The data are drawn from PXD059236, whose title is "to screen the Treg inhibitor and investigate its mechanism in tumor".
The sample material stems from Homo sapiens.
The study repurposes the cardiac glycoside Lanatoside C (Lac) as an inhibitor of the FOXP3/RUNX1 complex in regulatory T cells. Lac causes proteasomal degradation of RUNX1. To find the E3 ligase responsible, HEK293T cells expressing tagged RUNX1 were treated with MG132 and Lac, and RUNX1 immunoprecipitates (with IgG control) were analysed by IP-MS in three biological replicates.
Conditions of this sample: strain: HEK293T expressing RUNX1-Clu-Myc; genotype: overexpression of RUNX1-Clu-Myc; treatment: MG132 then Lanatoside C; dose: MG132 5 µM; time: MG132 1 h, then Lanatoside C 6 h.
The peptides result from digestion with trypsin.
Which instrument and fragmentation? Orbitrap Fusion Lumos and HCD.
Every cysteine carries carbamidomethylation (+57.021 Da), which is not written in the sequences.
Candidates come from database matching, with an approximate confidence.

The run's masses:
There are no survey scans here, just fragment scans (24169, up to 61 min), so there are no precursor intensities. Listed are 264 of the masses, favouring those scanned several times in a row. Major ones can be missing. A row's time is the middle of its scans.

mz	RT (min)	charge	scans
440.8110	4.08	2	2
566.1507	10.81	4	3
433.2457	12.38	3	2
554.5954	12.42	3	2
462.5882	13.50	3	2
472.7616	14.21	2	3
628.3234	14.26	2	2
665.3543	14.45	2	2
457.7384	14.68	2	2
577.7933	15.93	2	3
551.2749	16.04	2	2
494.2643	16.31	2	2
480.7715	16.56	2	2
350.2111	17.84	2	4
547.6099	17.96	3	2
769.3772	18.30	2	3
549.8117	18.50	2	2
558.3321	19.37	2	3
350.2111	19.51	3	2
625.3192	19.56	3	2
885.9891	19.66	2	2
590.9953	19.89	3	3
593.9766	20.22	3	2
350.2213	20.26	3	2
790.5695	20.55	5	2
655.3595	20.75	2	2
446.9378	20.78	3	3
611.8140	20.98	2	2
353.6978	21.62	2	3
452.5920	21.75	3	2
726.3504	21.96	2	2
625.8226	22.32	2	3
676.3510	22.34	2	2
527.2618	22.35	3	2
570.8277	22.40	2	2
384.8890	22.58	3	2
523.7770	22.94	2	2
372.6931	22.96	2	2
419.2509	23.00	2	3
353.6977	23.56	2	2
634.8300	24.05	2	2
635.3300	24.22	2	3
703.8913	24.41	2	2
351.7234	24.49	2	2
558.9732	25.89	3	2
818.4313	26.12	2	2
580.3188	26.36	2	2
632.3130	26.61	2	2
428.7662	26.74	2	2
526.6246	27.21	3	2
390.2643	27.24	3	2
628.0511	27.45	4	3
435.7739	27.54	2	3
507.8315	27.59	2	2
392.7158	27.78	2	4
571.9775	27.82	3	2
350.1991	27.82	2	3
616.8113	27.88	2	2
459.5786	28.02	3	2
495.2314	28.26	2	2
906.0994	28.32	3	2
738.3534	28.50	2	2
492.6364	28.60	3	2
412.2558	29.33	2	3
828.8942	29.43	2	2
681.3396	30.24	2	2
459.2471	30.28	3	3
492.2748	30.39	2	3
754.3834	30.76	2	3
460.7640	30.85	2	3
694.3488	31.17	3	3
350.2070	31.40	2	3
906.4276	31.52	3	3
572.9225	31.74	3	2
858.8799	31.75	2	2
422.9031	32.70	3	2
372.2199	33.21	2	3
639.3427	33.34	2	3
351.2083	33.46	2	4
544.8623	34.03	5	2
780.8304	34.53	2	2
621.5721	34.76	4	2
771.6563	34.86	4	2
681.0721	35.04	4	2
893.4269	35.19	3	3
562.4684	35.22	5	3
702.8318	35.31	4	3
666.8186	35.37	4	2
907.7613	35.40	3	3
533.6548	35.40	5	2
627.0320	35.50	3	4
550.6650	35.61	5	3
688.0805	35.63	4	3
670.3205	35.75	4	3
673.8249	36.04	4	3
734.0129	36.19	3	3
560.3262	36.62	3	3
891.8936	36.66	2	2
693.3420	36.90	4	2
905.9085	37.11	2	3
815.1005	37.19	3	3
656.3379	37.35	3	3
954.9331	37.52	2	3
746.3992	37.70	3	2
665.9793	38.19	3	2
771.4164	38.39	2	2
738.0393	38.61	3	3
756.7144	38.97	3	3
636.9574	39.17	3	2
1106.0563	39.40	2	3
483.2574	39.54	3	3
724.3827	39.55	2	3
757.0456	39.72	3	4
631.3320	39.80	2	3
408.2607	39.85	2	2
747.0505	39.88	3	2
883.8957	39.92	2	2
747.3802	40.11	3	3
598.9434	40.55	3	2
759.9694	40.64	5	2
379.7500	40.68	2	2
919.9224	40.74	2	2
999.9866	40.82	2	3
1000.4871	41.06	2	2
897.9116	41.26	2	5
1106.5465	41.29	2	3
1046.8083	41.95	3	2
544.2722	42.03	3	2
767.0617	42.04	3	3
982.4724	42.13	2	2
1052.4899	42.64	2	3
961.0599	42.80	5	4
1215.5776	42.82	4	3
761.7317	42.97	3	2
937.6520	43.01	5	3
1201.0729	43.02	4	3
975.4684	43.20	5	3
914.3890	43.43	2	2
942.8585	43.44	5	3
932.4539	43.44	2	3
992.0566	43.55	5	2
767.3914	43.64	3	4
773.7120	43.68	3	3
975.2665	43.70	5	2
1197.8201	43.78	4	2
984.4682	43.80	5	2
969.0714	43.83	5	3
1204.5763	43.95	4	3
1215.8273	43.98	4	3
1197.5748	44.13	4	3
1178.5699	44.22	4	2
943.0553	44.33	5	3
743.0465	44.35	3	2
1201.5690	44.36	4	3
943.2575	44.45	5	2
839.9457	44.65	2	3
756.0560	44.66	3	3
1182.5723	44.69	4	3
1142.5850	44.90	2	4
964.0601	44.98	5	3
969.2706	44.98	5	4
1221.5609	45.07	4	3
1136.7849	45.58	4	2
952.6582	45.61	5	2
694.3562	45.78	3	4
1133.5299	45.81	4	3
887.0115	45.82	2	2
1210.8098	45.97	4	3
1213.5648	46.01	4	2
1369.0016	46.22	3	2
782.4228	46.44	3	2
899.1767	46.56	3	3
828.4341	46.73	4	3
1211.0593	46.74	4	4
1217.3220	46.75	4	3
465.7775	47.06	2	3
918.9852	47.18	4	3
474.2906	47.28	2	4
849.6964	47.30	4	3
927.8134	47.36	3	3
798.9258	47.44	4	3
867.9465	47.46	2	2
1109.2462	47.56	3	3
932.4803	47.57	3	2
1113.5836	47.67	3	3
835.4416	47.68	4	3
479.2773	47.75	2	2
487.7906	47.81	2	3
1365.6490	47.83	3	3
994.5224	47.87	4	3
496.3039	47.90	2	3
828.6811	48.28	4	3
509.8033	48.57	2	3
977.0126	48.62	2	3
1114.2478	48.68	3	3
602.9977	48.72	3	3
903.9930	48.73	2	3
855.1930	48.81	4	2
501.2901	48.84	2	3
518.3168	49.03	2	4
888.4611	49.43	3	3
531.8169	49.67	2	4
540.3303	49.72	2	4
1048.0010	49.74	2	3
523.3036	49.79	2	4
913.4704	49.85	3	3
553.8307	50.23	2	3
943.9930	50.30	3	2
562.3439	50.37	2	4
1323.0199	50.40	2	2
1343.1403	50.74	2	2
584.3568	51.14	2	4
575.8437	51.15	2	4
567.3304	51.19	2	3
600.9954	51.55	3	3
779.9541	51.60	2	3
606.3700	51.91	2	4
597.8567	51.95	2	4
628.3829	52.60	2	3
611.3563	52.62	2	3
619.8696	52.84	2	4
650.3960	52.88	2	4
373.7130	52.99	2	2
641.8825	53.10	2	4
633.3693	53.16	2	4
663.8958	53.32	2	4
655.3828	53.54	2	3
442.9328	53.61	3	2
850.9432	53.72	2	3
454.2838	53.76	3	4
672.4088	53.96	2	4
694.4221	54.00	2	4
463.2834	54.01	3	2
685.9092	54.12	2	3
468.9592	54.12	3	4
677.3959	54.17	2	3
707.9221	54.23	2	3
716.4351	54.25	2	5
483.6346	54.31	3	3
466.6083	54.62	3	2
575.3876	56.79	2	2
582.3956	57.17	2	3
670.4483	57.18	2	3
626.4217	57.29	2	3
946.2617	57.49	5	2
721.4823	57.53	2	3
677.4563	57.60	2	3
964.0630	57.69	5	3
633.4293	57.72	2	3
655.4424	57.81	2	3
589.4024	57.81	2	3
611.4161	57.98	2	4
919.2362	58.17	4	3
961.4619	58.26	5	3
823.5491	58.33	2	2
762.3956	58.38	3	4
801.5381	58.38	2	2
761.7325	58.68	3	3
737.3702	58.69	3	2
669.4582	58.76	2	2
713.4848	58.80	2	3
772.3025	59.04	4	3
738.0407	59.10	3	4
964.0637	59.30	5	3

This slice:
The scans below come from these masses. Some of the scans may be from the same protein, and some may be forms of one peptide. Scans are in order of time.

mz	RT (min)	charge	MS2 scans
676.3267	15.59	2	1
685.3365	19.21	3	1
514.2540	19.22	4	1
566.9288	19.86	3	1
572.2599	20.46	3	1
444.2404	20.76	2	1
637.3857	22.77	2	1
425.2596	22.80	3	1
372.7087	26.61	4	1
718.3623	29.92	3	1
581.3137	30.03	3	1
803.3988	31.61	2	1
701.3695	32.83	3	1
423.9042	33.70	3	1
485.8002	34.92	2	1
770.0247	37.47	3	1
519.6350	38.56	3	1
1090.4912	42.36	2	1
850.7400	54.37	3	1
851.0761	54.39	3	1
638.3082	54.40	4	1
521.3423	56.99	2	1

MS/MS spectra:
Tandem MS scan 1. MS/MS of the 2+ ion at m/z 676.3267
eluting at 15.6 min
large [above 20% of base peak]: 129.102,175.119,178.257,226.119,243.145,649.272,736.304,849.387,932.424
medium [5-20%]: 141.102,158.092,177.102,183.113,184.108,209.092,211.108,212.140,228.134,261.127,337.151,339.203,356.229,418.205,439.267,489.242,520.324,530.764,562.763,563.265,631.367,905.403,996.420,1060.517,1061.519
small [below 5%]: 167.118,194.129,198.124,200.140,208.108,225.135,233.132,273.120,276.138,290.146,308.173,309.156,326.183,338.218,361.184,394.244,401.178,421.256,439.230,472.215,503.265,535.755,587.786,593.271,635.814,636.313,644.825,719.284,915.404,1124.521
Likeliest peptide: INKM(+15.99)LSCAGADR
Posterior probability: 0.99
Source protein: Large ribosomal subunit protein uL16 (RPL10, P27635) (or a close relative)
Fragment matches: y8 = 849.39 | y7 = 736.30 | y1 = 175.12 | y9-CH4SO = 932.42 | y6 = 649.27 | internal NK = 243.15 | y9 = 996.42 | b2 = 228.13 | y10-CH4SO 2+ = 530.76 | y4 = 418.21 | y5 = 489.24 | b4-CH4SO = 439.27 | y10-CH4SO iso1 = 1061.52 | y10-CH4SO = 1060.52 | b3-NH3 = 339.20 | b3 = 356.23 | y10 2+ iso1 = 563.27 | b2-NH3 = 211.11 | internal M(+15.99)L = 261.13 | y10 2+ = 562.76 | y1-NH3 = 158.09 | a2 = 200.14 | internal M(+15.99)L-CO = 233.13 | b4 = 503.27 | y2 = 290.15 | b3-H2O = 338.22 | y4-NH3 = 401.18 | y2-NH3 = 273.12 | internal KM(+15.99) = 276.14 | y3 = 361.18 | y7-NH3 = 719.28 | y10 = 1124.52 | y5-NH3 = 472.22

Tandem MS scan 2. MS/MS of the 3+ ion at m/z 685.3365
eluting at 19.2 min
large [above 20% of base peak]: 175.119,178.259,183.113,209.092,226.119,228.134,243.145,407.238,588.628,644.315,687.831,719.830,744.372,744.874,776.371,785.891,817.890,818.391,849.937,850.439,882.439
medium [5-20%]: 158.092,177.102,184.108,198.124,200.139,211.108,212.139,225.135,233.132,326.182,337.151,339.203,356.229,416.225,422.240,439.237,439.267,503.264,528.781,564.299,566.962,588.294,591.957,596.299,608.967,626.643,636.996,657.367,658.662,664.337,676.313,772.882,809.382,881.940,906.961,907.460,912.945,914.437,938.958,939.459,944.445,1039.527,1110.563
Compared with scan 1, the neutral mass is about 702.35 Da heavier. Recurring here: scan 1's b2, b3, b4 and y1.
Likeliest peptide: INKM(+15.99)LSCAGADRLQTGM(+15.99)R
Posterior probability: 0.90
Source protein: Large ribosomal subunit protein uL16 (RPL10, P27635) (or a close relative)
Fragment matches: y14-CH4SO 2+ iso1 = 744.87 | y14-CH4SO 2+ = 744.37 | y13-CH4SO 2+ = 687.83 | y14 2+ = 776.37 | y7-CH4SO 2+ = 407.24 | y1 = 175.12 | y13 2+ = 719.83 | y12-CH4SO 2+ = 644.32 | b2 = 228.13 | b2-NH3 = 211.11 | b4-CH4SO = 439.27 | y6-CH4SO = 657.37 | b3-NH3 = 339.20 | b3 = 356.23 | b4 = 503.26 | y12 2+ = 676.31 | y11-CH4SO 2+ = 564.30 | y7 2+ = 439.24 | y4-CH4SO = 416.23 | y11 2+ = 596.30 | y1-NH3 = 158.09 | a2 = 200.14

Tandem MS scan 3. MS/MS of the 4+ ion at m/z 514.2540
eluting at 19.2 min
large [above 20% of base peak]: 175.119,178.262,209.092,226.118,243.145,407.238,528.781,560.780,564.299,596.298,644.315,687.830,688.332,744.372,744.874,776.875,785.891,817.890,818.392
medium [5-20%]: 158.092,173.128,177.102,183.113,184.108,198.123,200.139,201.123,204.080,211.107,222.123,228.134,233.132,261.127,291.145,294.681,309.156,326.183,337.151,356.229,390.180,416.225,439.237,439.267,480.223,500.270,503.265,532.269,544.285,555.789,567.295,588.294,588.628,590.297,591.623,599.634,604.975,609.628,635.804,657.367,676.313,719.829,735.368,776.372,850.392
The same neutral mass as scan 2, at another charge and at about the same time. Shared peaks include that scan's b3, b4, y1, y7 2+, y11 2+, y12 2+, y13 2+ and y14 2+.
Likeliest peptide: INKM(+15.99)LSCAGADRLQTGM(+15.99)R
Posterior probability: 0.99
Source protein: Large ribosomal subunit protein uL16 (RPL10, P27635) (or a close relative)
Fragment matches: y10-CH4SO 2+ = 528.78 | y11-CH4SO 2+ = 564.30 | y12-CH4SO 2+ = 644.32 | y10 2+ = 560.78 | y14-CH4SO 2+ iso1 = 744.87 | y14-CH4SO 2+ = 744.37 | y13-CH4SO 2+ iso1 = 688.33 | y13-CH4SO 2+ = 687.83 | y7-CH4SO 2+ = 407.24 | y1 = 175.12 | y11 2+ = 596.30 | y14 2+ iso1 = 776.88 | y13 2+ = 719.83 | y12 2+ = 676.31 | y14 2+ = 776.37 | y6-CH4SO = 657.37 | y7 2+ = 439.24 | b4 = 503.27 | y4-CH4SO = 416.23 | y5-CH4SO = 544.29 | b2 = 228.13 | y9-CH4SO 2+ = 500.27 | y9 2+ = 532.27 | internal NKM(+15.99) = 390.18 | b2-NH3 = 211.11 | y1-NH3 = 158.09 | b4-CH4SO = 439.27 | b3 = 356.23 | y16 3+ = 609.63 | y4 = 480.22 | a2 = 200.14

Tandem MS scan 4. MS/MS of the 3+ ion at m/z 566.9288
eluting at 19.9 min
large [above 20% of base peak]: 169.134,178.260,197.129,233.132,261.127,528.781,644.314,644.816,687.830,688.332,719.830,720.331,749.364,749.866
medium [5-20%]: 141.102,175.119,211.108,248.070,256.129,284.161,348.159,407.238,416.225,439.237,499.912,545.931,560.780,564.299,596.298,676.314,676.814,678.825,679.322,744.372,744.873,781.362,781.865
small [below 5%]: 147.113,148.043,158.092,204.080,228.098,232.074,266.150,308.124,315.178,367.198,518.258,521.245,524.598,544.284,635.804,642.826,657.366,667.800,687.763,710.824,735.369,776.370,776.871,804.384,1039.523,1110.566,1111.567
Compared with scan 3, this peptide measures about 355.22 Da lighter. The peaks in common include that scan's y1, y7 2+, y10 2+, y11 2+, y12 2+, y13 2+ and y14 2+.
Likeliest peptide: M(+15.99)LSCAGADRLQTGM(+15.99)R
Posterior probability: 0.99
Source protein: Large ribosomal subunit protein uL16 (RPL10, P27635) (or a close relative)
Fragment matches: y13-CH4SO 2+ iso1 = 688.33 | a2 = 233.13 | y13-CH4SO 2+ = 687.83 | y13 2+ iso1 = 720.33 | b2 = 261.13 | y12-CH4SO 2+ iso1 = 644.82 | y12-CH4SO 2+ = 644.31 | y10-CH4SO 2+ = 528.78 | y13 2+ = 719.83 | b2-CH4SO = 197.13 | y11-CH4SO 2+ = 564.30 | y1 = 175.12 | y14-CH4SO 2+ iso1 = 744.87 | y12 2+ iso1 = 676.81 | y7-CH4SO 2+ = 407.24 | y11 2+ = 596.30 | y10 2+ = 560.78 | y12 2+ = 676.31 | y14-CH4SO 2+ = 744.37 | b3 = 348.16 | y7 2+ = 439.24 | b3-CH4SO = 284.16 | y4-CH4SO = 416.23 | y14 2+ iso1 = 776.87 | y1-NH3 = 158.09 | y6-CH4SO = 657.37 | y14 2+ = 776.37 | y5-CH4SO = 544.28 | y13-H2O 2+ = 710.82 | y3-CH4SO = 315.18 | y12-NH3 2+ = 667.80

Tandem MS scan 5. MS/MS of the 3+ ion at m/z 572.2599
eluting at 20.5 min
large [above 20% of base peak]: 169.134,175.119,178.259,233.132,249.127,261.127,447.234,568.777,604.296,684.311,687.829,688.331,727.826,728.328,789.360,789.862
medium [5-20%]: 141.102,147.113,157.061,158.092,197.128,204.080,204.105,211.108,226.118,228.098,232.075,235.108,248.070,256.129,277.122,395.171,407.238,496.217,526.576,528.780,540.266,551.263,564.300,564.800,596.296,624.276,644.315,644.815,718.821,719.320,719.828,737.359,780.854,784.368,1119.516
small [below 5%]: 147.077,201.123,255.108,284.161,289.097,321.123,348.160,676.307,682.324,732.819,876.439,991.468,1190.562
Relative to scan 4, this peptide measures about 15.99 Da heavier. Recurring here: that scan's b2, b3 and y1. Moved by the same mass, divided by the ion's charge: scan 4's y7 2+ to 447.23, y10 2+ to 568.78, y11 2+ to 604.30, y12 2+ to 684.31, y13 2+ to 727.83.
Likeliest peptide: M(+15.99)LSCAGADRLQTGM(+31.99)R
Posterior probability: 0.90
Source protein: Large ribosomal subunit protein uL16 (RPL10, P27635) (or a close relative)
Fragment matches: y13 2+ iso1 = 728.33 | a2 = 233.13 | y13 2+ = 727.83 | y12 2+ = 684.31 | y10 2+ = 568.78 | y11 2+ = 604.30 | y1 = 175.12 | b2 = 261.13 | y7 2+ = 447.23 | b2-CH4SO = 197.13 | y14 2+ = 784.37 | y1-NH3 = 158.09 | y4 = 496.22 | y10-NH3 = 1119.52 | y6 = 737.36 | y3 = 395.17 | y13-NH3 2+ = 719.32 | y5 = 624.28 | y9 2+ = 540.27 | y13-H2O 2+ = 718.82 | b3 = 348.16 | y7-NH3 = 876.44 | b3-CH4SO = 284.16 | y11-NH3 = 1190.56 | internal CAG = 289.10 | y8-NH3 = 991.47 | y2-NH3 = 321.12

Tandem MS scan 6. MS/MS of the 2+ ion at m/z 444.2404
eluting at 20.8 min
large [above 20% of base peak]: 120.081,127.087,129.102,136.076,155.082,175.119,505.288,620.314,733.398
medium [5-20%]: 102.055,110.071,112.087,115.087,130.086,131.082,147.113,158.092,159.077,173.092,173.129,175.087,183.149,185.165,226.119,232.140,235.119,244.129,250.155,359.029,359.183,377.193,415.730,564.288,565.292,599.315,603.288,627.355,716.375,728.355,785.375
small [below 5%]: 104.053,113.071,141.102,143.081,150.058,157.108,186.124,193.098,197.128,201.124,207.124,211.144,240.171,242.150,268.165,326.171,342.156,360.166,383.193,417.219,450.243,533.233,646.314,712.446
Likeliest peptide: GPLDKW(+15.99)R
Posterior probability: 0.90
Source protein: Large ribosomal subunit protein uL16 (RPL10, P27635) (or a close relative)
Fragment matches: a2 = 127.09 | b2 = 155.08 | y1 = 175.12 | y4 = 620.31 | y3 = 505.29 | y5 = 733.40 | internal PL-CO = 183.15 | y2-H2O = 359.18 | y2 = 377.19 | internal DK = 244.13 | y6 2+ = 415.73 | R-NH3 immonium = 112.09 | y1-NH3 = 158.09 | y4-NH3 = 603.29 | y5-NH3 = 716.38 | b3-H2O = 250.16 | b4 = 383.19 | internal PLD = 326.17 | a3 = 240.17 | b3 = 268.17 | y1-H2O = 157.11 | internal PL = 211.14 | y2-NH3 = 360.17

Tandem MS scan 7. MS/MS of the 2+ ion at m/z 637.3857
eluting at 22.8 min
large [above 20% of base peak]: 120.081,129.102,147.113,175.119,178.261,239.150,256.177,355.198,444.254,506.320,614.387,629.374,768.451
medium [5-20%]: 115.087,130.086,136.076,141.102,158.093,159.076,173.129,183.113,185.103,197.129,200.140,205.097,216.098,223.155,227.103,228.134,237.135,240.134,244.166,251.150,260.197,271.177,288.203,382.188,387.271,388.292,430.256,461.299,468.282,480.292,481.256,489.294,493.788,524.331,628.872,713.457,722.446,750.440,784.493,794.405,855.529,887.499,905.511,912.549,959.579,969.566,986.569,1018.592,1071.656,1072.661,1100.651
Likeliest peptide: VRLHPFHVIR
Posterior probability: 0.99
Source protein: Large ribosomal subunit protein uL16 (RPL10, P27635) (or a close relative)
Fragment matches: y1 = 175.12 | y6 = 768.45 | b2-NH3 = 239.15 | F immonium = 120.08 | b4 = 506.32 | b7 2+ = 444.25 | b2 = 256.18 | b6 = 750.44 | y8 = 1018.59 | p-NH3 2+ = 628.87 | y7 = 905.51 | b4-NH3 = 489.29 | internal HPF = 382.19 | y1-NH3 = 158.09 | b8 2+ = 493.79 | internal LH = 251.15 | internal PFHV = 481.26 | b7 = 887.50 | y2 = 288.20 | internal LH-CO = 223.16 | y2-NH3 = 271.18 | b8 = 986.57 | a6 = 722.45 | y3 = 387.27 | y4 = 524.33 | internal HV = 237.14

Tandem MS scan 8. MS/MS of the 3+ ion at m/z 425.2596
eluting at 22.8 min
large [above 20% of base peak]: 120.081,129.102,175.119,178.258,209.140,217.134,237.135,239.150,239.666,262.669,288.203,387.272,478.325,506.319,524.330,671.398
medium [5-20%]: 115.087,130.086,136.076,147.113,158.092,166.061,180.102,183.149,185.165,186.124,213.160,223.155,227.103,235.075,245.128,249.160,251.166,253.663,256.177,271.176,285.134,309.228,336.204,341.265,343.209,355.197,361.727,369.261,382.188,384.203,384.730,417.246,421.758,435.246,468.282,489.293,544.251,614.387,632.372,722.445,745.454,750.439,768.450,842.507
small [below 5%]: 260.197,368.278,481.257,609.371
Same neutral mass as scan 7, at another charge and at about the same time. Recurring here: that scan's b2, b4, b6, y1, y2, y3, y4 and y6.
Likeliest peptide: VRLHPFHVIR
Posterior probability: 0.99
Source protein: Large ribosomal subunit protein uL16 (RPL10, P27635) (or a close relative)
Fragment matches: b4 = 506.32 | y4 = 524.33 | y1 = 175.12 | y3 = 387.27 | internal PF-CO = 217.13 | a4 = 478.33 | b2-NH3 2+ = 120.08 | y5 = 671.40 | y2 = 288.20 | y4 2+ = 262.67 | b2-NH3 = 239.15 | internal HV = 237.14 | internal HV-CO = 209.14 | b2 = 256.18 | y6 = 768.45 | internal FH = 285.13 | a6 = 722.45 | b6 = 750.44 | b7-H2O 2+ = 435.25 | b4 2+ = 253.66 | b3 = 369.26 | internal HPF = 382.19 | y1-NH3 = 158.09 | internal FHV = 384.20 | y6 2+ = 384.73 | y2-NH3 = 271.18 | internal VI-CO = 185.17 | b4-NH3 = 489.29 | internal PF = 245.13 | y5 2+ = 336.20 | a3 = 341.27 | internal VI = 213.16 | internal PFHV = 481.26
Apparently also in the isolation window: IM(+15.99)SSPLSKELR/3 at m/z 426.24, with y3 = 417.25 | y5 = 632.37 | y6 = 745.45 | y7 = 842.51

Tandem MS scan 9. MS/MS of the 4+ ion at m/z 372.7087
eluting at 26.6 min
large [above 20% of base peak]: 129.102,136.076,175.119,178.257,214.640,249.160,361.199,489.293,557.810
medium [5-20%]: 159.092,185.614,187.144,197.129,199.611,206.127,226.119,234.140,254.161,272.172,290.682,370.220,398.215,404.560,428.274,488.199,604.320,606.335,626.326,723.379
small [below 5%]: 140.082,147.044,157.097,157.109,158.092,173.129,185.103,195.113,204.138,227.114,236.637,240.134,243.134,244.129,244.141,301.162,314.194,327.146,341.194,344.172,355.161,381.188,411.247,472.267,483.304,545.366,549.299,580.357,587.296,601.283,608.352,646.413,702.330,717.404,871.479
Likeliest peptide: YIPSRGPLDKWR
Posterior probability: 0.99
Source protein: Large ribosomal subunit protein uL16 (RPL10, P27635)
Fragment matches: Y immonium = 136.08 | y1 = 175.12 | a2 = 249.16 | y3 = 489.29 | y2 = 361.20 | y9 2+ = 557.81 | y4 = 604.32 | internal PSRG = 398.22 | y10 3+ = 404.56 | W immonium = 159.09 | y10 2+ = 606.34 | y9-NH3 2+ = 549.30 | internal SRG = 301.16 | y7 = 871.48 | y2-NH3 = 344.17 | y1-NH3 = 158.09 | y3-NH3 2+ = 236.64 | y4-NH3 = 587.30 | internal DK = 244.13 | y5 = 717.40 | internal PSRGPL = 608.35 | internal SR = 244.14 | internal PSR = 341.19 | y1-H2O = 157.11 | y3-NH3 = 472.27

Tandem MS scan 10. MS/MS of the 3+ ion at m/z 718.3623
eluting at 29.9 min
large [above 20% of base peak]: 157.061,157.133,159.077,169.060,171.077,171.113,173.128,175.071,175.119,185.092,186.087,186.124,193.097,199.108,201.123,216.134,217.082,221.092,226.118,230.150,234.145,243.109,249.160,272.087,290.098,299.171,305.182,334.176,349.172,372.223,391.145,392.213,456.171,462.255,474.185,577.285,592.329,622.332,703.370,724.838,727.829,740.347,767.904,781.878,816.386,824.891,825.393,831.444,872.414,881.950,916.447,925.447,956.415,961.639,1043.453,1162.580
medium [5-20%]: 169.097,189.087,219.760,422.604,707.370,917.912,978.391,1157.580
Likeliest peptide: SSDTTKESRPPDFISISASK
Posterior probability: 0.99
Source protein: HMG box transcription factor BBX (BBX, Q8WY36)
Fragment matches: y2 = 234.15 | b15 2+ iso1 = 825.39 | y15 2+ = 831.44 | b3-H2O = 272.09 | b2 = 175.07 | y3 = 305.18 | b17-NH3 2+ = 916.45 | y2-H2O = 216.13 | y6 = 592.33 | y4 = 392.21 | b15 2+ = 824.89 | b4 = 391.15 | b13 2+ = 724.84 | b3 = 290.10 | b5-H2O = 474.19 | b15-NH3 2+ = 816.39 | b2-H2O = 157.06

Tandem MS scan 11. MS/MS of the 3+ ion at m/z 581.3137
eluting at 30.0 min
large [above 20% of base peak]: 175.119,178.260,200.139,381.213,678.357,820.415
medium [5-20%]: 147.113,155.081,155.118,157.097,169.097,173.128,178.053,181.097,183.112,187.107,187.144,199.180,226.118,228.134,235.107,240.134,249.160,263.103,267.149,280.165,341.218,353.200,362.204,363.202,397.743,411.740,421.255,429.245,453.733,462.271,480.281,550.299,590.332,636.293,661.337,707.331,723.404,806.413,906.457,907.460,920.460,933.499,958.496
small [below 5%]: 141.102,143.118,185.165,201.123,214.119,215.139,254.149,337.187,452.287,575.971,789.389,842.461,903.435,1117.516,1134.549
Likeliest peptide: (+26.02)-PGVTVKDVNQQEFVR
Posterior probability: 0.85
Source protein: Small ribosomal subunit protein eS19 (RPS19, P39019)
Fragment matches: y1 = 175.12 | y5 = 678.36 | b4 = 381.21 | y7 = 920.46 | y6 = 806.41 | b7 2+ = 362.20 | b4-H2O = 363.20 | b5 = 480.28 | y4 = 550.30 | y3 = 421.26 | b7-H2O 2+ = 353.20 | b5-H2O = 462.27 | b8 2+ = 411.74 | b7 = 723.40 | b2 = 181.10 | b3 = 280.17 | b12 2+ = 661.34 | y9 = 1134.55 | y6-NH3 = 789.39 | a5 = 452.29 | y7-NH3 = 903.44 | y9-NH3 = 1117.52

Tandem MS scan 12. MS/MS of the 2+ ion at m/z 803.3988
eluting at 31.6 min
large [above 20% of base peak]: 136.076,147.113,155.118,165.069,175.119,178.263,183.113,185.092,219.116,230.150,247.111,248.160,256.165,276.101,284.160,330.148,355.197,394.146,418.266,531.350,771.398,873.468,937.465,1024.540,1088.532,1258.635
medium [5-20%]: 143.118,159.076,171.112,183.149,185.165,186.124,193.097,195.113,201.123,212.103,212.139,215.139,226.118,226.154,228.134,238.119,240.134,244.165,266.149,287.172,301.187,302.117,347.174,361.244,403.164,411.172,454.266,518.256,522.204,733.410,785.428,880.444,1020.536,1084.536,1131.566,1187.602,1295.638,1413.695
Likeliest peptide: (+42.01)-AAVAVAVREDSGSGM(+15.99)K
Posterior probability: 0.90
Source protein: Translation initiation factor eIF2B subunit delta (EIF2B4, Q9UI10)
Fragment matches: b3 = 284.16 | b4 = 355.20 | p-CH4SO 2+ = 771.40 | y1 = 147.11 | b2 = 185.09 | y2-CH4SO = 230.15 | y13-CH4SO = 1258.64 | a3 = 256.17 | b10 = 1024.54 | y11-CH4SO = 1088.53 | y6-CH4SO = 518.26 | b3-H2O = 266.15 | y12-CH4SO = 1187.60 | b5 = 454.27 | y3-CH4SO = 287.17

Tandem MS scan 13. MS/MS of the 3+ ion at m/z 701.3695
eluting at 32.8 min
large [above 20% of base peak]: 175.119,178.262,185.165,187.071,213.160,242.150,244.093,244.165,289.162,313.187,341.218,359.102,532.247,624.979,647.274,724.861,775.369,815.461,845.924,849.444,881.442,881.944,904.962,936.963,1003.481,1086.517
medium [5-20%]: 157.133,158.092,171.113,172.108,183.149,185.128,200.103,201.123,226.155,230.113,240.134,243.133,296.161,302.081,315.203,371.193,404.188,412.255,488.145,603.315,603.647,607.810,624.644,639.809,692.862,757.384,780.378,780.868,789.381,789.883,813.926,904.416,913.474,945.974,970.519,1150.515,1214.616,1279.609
Likeliest peptide: VLQALEGLKM(+15.99)VEKDQDGGR
Posterior probability: 0.99
Source protein: Small ribosomal subunit protein eS19 (RPS19, P39019)
Fragment matches: a2 = 185.17 | y3 = 289.16 | y5 = 532.25 | y16 2+ iso1 = 881.94 | b2 = 213.16 | y6 = 647.27 | y1 = 175.12 | y13 2+ = 724.86 | b3 = 341.22 | y16-CH4SO 2+ = 849.44 | internal DQ = 244.09 | y7 = 775.37 | internal LQ = 242.15 | y10-CH4SO = 1086.52 | y16 2+ = 881.44 | y15 2+ = 845.92 | internal EG = 187.07 | internal LQA = 313.19 | y17-NH3 2+ = 936.96 | y9 = 1003.48 | y8 = 904.42 | y14-CH4SO 2+ = 757.38 | y14 2+ iso1 = 789.88 | b4 = 412.26 | internal QA = 200.10 | y10 = 1150.52 | y15-CH4SO 2+ = 813.93 | y14 2+ = 789.38 | y13-CH4SO 2+ = 692.86 | internal AL-CO = 157.13 | internal AL = 185.13 | internal GL = 171.11 | y11 2+ = 639.81 | y4 = 404.19 | y11-CH4SO = 1214.62 | y11-CH4SO 2+ = 607.81 | y14-H2O 2+ = 780.38 | internal LE = 243.13 | y14-NH3 2+ = 780.87 | internal ALEG = 371.19 | internal QA-CO = 172.11 | y1-NH3 = 158.09

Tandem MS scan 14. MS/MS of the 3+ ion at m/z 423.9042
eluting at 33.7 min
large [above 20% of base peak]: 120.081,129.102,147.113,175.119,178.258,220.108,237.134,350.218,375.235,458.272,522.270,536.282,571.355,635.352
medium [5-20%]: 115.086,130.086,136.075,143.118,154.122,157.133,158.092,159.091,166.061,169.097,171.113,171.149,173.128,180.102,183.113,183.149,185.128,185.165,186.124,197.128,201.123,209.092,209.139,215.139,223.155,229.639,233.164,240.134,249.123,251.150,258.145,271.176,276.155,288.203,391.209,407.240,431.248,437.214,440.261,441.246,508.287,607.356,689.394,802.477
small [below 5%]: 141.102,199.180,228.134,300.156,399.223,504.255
Likeliest peptide: VHIGQ(+0.98)VIM(+15.99)SIR
Posterior probability: 0.99
Source protein: Large ribosomal subunit protein uL16 (RPL10, P27635) (or a close relative)
Fragment matches: y4-CH4SO = 458.27 | b2 = 237.13 | y1 = 175.12 | y4 = 522.27 | y3 = 375.24 | b5 = 536.28 | b6 = 635.35 | b3 = 350.22 | y5-CH4SO = 571.36 | y2 = 288.20 | a6 = 607.36 | y9-H2O 2+ = 508.29 | a2 = 209.14 | y1-NH3 = 158.09 | internal HIGQ(+0.98) = 437.21 | y2-NH3 = 271.18 | b4 = 407.24 | internal IGQ(+0.98)V = 399.22 | y4-H2O = 504.26 | internal IGQ(+0.98) = 300.16

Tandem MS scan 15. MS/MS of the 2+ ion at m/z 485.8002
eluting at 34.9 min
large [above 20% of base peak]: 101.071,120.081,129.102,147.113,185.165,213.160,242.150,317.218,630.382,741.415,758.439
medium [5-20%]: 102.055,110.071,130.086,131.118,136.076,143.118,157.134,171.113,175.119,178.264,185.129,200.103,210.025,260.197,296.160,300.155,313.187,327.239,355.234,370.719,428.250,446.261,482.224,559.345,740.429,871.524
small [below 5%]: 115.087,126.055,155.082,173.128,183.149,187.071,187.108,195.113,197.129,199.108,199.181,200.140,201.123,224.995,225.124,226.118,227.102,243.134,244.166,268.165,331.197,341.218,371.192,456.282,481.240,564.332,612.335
Likeliest peptide: VLQALEGLK
Posterior probability: 0.99
Source protein: Small ribosomal subunit protein eS19 (RPS19, P39019)
Fragment matches: a2 = 185.17 | y1-H2O = 129.10 | y6 = 630.38 | y7 = 758.44 | internal LQ = 242.15 | y3 = 317.22 | y7-NH3 = 741.42 | b2 = 213.16 | Q immonium = 101.07 | y1 = 147.11 | y4 = 446.26 | y5 = 559.35 | y1-NH3 = 130.09 | y7-H2O 2+ = 370.72 | y7-H2O = 740.43 | internal AL-CO = 157.13 | y8 = 871.52 | internal AL = 185.13 | internal LQA = 313.19 | internal LEG = 300.16 | internal GL = 171.11 | internal GL-CO = 143.12 | y2 = 260.20 | internal QA = 200.10 | E immonium = 102.06 | y4-H2O = 428.25 | internal LE = 243.13 | b3 = 341.22 | internal LE-H2O = 225.12 | internal EG = 187.07 | internal ALEG = 371.19

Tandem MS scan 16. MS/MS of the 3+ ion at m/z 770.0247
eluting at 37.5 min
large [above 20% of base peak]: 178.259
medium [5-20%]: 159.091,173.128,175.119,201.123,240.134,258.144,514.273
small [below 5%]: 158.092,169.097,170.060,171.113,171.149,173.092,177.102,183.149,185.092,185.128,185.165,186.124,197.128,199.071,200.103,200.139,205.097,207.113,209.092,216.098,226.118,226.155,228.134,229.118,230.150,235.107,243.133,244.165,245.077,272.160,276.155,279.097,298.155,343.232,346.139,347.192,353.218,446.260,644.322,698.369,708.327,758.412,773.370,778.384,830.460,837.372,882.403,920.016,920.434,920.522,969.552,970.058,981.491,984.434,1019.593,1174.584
Likeliest peptide: KWGFTKFNADEFEDM(+15.99)VAEK
Posterior probability: 0.90
Source protein: Large ribosomal subunit protein uL16 (RPL10, P27635)
Fragment matches: W immonium = 159.09 | y2-H2O = 258.14 | b2-NH3 = 298.16 | y3 = 347.19 | y8-CH4SO = 920.43 | y2 = 276.16 | b2 2+ = 158.09 | y7-CH4SO = 773.37 | y6-CH4SO = 644.32 | y8 = 984.43 | y7 = 837.37 | y4 = 446.26 | y6 = 708.33

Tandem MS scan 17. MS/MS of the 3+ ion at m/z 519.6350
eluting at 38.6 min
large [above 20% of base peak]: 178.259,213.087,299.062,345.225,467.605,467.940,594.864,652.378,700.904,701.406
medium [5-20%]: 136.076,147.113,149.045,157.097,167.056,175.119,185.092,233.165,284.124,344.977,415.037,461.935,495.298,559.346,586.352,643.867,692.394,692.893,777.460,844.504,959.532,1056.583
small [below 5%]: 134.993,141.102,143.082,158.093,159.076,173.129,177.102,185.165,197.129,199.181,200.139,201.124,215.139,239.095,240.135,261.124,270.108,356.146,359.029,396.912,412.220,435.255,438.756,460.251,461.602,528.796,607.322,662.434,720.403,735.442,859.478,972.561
Likeliest peptide: GVPDAKIRIFDLGR
Posterior probability: 0.99
Source protein: Large ribosomal subunit protein uL16 (RPL10, P27635) (or a close relative)
Fragment matches: y12 2+ iso1 = 701.41 | y12 2+ = 700.90 | y12 3+ iso1 = 467.94 | y3 = 345.23 | y10 2+ = 594.86 | y12 3+ = 467.61 | y11 2+ = 652.38 | internal PD = 213.09 | y1 = 175.12 | b2 = 157.10 | internal PD-CO = 185.09 | y8 2+ = 495.30 | y9 2+ = 559.35 | internal PDA = 284.12 | y12-NH3 2+ iso1 = 692.89 | y11-NH3 2+ = 643.87 | y10-NH3 2+ = 586.35 | y12-NH3 2+ = 692.39 | y4 = 460.25 | internal AK = 200.14 | y1-NH3 = 158.09 | y6 = 720.40 | y5 = 607.32 | y11 3+ = 435.26 | y7-NH3 = 859.48 | y7 2+ = 438.76 | internal VP = 197.13 | internal PDAK = 412.22 | y8-NH3 = 972.56

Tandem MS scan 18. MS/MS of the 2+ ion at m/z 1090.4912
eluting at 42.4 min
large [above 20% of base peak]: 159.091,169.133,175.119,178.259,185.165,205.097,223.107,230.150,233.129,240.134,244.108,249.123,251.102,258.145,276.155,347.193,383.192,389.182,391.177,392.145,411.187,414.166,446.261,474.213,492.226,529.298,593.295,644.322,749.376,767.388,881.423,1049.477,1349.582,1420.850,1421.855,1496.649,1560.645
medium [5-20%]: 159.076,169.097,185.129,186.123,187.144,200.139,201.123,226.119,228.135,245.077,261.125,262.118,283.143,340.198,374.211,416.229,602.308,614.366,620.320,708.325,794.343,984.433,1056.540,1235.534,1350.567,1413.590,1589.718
Against scan 16, the neutral mass is about 128.08 Da lighter. Recurring here: that scan's y2, y3, y4, y6 and y8.
Likeliest peptide: WGFTKFNADEFEDM(+15.99)VAEK
Posterior probability: 0.99
Source protein: Large ribosomal subunit protein uL16 (RPL10, P27635)
Fragment matches: b2 = 244.11 | W immonium = 159.09 | y2-H2O = 258.15 | y3 = 347.19 | y13-CH4SO = 1496.65 | b3 = 391.18 | b9-H2O = 1049.48 | b4-H2O = 474.21 | b6-H2O = 749.38 | y5-CH4SO = 529.30 | internal DEF = 392.15 | b6 = 767.39 | y12-CH4SO = 1349.58 | y4 = 446.26 | y2 = 276.16 | y13 = 1560.65 | b4 = 492.23 | y6-CH4SO = 644.32 | b7 = 881.42 | y5 = 593.30 | b5 = 620.32 | b13 2+ = 794.34 | b5-H2O = 602.31 | y6 = 708.33 | y8 = 984.43 | y12 = 1413.59

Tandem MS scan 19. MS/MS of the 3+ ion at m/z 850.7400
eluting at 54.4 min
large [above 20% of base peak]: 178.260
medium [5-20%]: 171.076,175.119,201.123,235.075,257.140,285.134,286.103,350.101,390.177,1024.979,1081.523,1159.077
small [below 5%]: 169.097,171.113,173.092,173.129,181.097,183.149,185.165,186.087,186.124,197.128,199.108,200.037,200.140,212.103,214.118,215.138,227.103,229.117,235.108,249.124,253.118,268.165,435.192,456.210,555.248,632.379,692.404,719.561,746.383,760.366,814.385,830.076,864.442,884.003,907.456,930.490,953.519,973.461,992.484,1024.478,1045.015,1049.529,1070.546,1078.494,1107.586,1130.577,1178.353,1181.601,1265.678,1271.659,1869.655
Likeliest peptide: SM(+15.99)DIDDFIRLLHGFNAEGIHFS
Posterior probability: 0.90
Source protein: Dimethyladenosine transferase (DIMT1, Q9UNQ2)
Fragment matches: b3 = 350.10 | y3 = 390.18 | b18 2+ iso1 = 1024.98 | b2-CH4SO = 171.08 | b3-CH4SO = 286.10 | b2 = 235.08 | y10 = 1078.49 | b18 2+ = 1024.48 | b9 2+ = 555.25 | b11-CH4SO = 1271.66 | y2 = 253.12 | y7 = 760.37 | y2-H2O = 235.11

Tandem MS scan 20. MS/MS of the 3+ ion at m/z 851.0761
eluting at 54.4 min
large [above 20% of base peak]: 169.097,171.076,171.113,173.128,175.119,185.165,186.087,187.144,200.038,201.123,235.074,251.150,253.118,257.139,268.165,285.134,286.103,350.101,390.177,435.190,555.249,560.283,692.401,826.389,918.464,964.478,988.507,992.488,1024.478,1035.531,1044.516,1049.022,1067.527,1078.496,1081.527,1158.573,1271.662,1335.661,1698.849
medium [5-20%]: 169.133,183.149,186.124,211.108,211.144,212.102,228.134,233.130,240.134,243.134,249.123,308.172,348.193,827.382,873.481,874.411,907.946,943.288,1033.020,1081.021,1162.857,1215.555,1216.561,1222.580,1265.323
Likeliest peptide: SM(+15.99)DIDDFIRLLHGFNAEGIHFS with an M+1 precursor
Posterior probability: 0.99
Source protein: Dimethyladenosine transferase (DIMT1, Q9UNQ2)
Fragment matches: b3 = 350.10 | y3 = 390.18 | b2 = 235.07 | y20 2+ = 1158.57 | b2-CH4SO = 171.08 | b3-CH4SO = 286.10 | y10 = 1078.50 | b18 2+ = 1024.48 | y18 2+ = 1044.52 | b19 2+ iso1 = 1081.53 | y2 = 253.12 | b11 = 1335.66 | b11-CH4SO = 1271.66 | y5 = 560.28 | b9 2+ = 555.25 | b19 2+ = 1081.02 | y11 iso1 = 1216.56 | y8 = 874.41 | b10 = 1222.58 | internal LHG = 308.17 | y11 = 1215.56

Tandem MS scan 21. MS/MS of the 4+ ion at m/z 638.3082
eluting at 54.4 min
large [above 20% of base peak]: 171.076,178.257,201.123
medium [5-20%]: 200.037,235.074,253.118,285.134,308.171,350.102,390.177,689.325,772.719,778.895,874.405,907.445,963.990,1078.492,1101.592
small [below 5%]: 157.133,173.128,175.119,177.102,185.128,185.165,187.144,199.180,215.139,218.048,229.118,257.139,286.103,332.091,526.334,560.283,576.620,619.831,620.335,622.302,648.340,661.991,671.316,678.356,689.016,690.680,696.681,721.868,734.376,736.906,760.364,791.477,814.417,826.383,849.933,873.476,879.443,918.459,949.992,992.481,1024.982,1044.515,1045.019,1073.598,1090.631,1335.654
Same neutral mass as scan 19, at another charge and at about the same time. Recurring here: scan 19's b2, b3, y2, y3, y7 and y10.
Likeliest peptide: SM(+15.99)DIDDFIRLLHGFNAEGIHFS
Posterior probability: 0.99
Source protein: Dimethyladenosine transferase (DIMT1, Q9UNQ2)
Fragment matches: b2-CH4SO = 171.08 | y3 = 390.18 | b2 = 235.07 | y2 = 253.12 | b3 = 350.10 | y8 = 874.41 | y20 3+ = 772.72 | y10 = 1078.49 | internal LHG = 308.17 | y6 = 689.33 | b3-CH4SO = 286.10 | y18 2+ iso1 = 1045.02 | y5 = 560.28 | y7 = 760.36 | y18 2+ = 1044.52 | y19 3+ = 734.38 | y6-H2O = 671.32 | b11 = 1335.65 | b3-H2O = 332.09 | y18 3+ = 696.68

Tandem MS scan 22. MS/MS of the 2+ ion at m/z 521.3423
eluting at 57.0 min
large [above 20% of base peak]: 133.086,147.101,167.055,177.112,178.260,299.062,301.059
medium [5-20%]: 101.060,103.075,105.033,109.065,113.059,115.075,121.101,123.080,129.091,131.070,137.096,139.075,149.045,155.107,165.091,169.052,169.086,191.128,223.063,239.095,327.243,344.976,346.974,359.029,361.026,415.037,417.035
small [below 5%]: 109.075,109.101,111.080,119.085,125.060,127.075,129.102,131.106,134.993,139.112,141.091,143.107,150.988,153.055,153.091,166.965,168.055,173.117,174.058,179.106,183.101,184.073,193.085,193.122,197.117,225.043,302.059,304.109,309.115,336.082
Likeliest peptide: unidentified

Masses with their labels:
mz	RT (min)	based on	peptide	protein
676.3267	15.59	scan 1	INKM(+15.99)LSCAGADR	RPL10 (or a close relative)
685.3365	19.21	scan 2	INKM(+15.99)LSCAGADRLQTGM(+15.99)R	RPL10 (or a close relative)
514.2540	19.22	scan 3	INKM(+15.99)LSCAGADRLQTGM(+15.99)R	RPL10 (or a close relative)
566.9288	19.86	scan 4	M(+15.99)LSCAGADRLQTGM(+15.99)R	RPL10 (or a close relative)
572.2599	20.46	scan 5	M(+15.99)LSCAGADRLQTGM(+31.99)R	RPL10 (or a close relative)
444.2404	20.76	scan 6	GPLDKW(+15.99)R	RPL10 (or a close relative)
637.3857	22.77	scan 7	VRLHPFHVIR	RPL10 (or a close relative)
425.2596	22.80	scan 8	VRLHPFHVIR	RPL10 (or a close relative)
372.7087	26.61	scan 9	YIPSRGPLDKWR	RPL10
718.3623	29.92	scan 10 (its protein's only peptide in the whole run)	SSDTTKESRPPDFISISASK	BBX (rests on one peptide)
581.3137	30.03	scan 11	(+26.02)-PGVTVKDVNQQEFVR	RPS19
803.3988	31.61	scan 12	(+42.01)-AAVAVAVREDSGSGM(+15.99)K	EIF2B4
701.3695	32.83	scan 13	VLQALEGLKM(+15.99)VEKDQDGGR	RPS19
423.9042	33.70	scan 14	VHIGQ(+0.98)VIM(+15.99)SIR	RPL10 (or a close relative)
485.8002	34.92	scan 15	VLQALEGLK	RPS19
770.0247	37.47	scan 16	KWGFTKFNADEFEDM(+15.99)VAEK	RPL10
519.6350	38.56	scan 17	GVPDAKIRIFDLGR	RPL10 (or a close relative)
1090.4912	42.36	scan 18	WGFTKFNADEFEDM(+15.99)VAEK	RPL10
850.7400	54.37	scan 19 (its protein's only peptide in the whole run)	SM(+15.99)DIDDFIRLLHGFNAEGIHFS	DIMT1 (rests on one peptide)
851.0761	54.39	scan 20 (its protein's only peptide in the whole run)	SM(+15.99)DIDDFIRLLHGFNAEGIHFS with an M+1 precursor	DIMT1 (rests on one peptide)
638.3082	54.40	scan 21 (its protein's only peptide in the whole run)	SM(+15.99)DIDDFIRLLHGFNAEGIHFS	DIMT1 (rests on one peptide)
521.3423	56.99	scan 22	unlabelled	-

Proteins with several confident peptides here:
- Scans 1, 2, 3, 4, 5, 6, 7, 8, 9, 14, 16, 17 and 18: 10 peptides of Large ribosomal subunit protein uL16 (RPL10, P27635). These scans cover residues 25-38, 89-116, 129-139, 170-188 and 199-210 of its 214 residues. 7 of the peptides could also come from a close relative.
- Scans 11, 13 and 15: 3 peptides of Small ribosomal subunit protein eS19 (RPS19, P39019). These scans cover residues 2-16 and 103-121 of its 145 residues.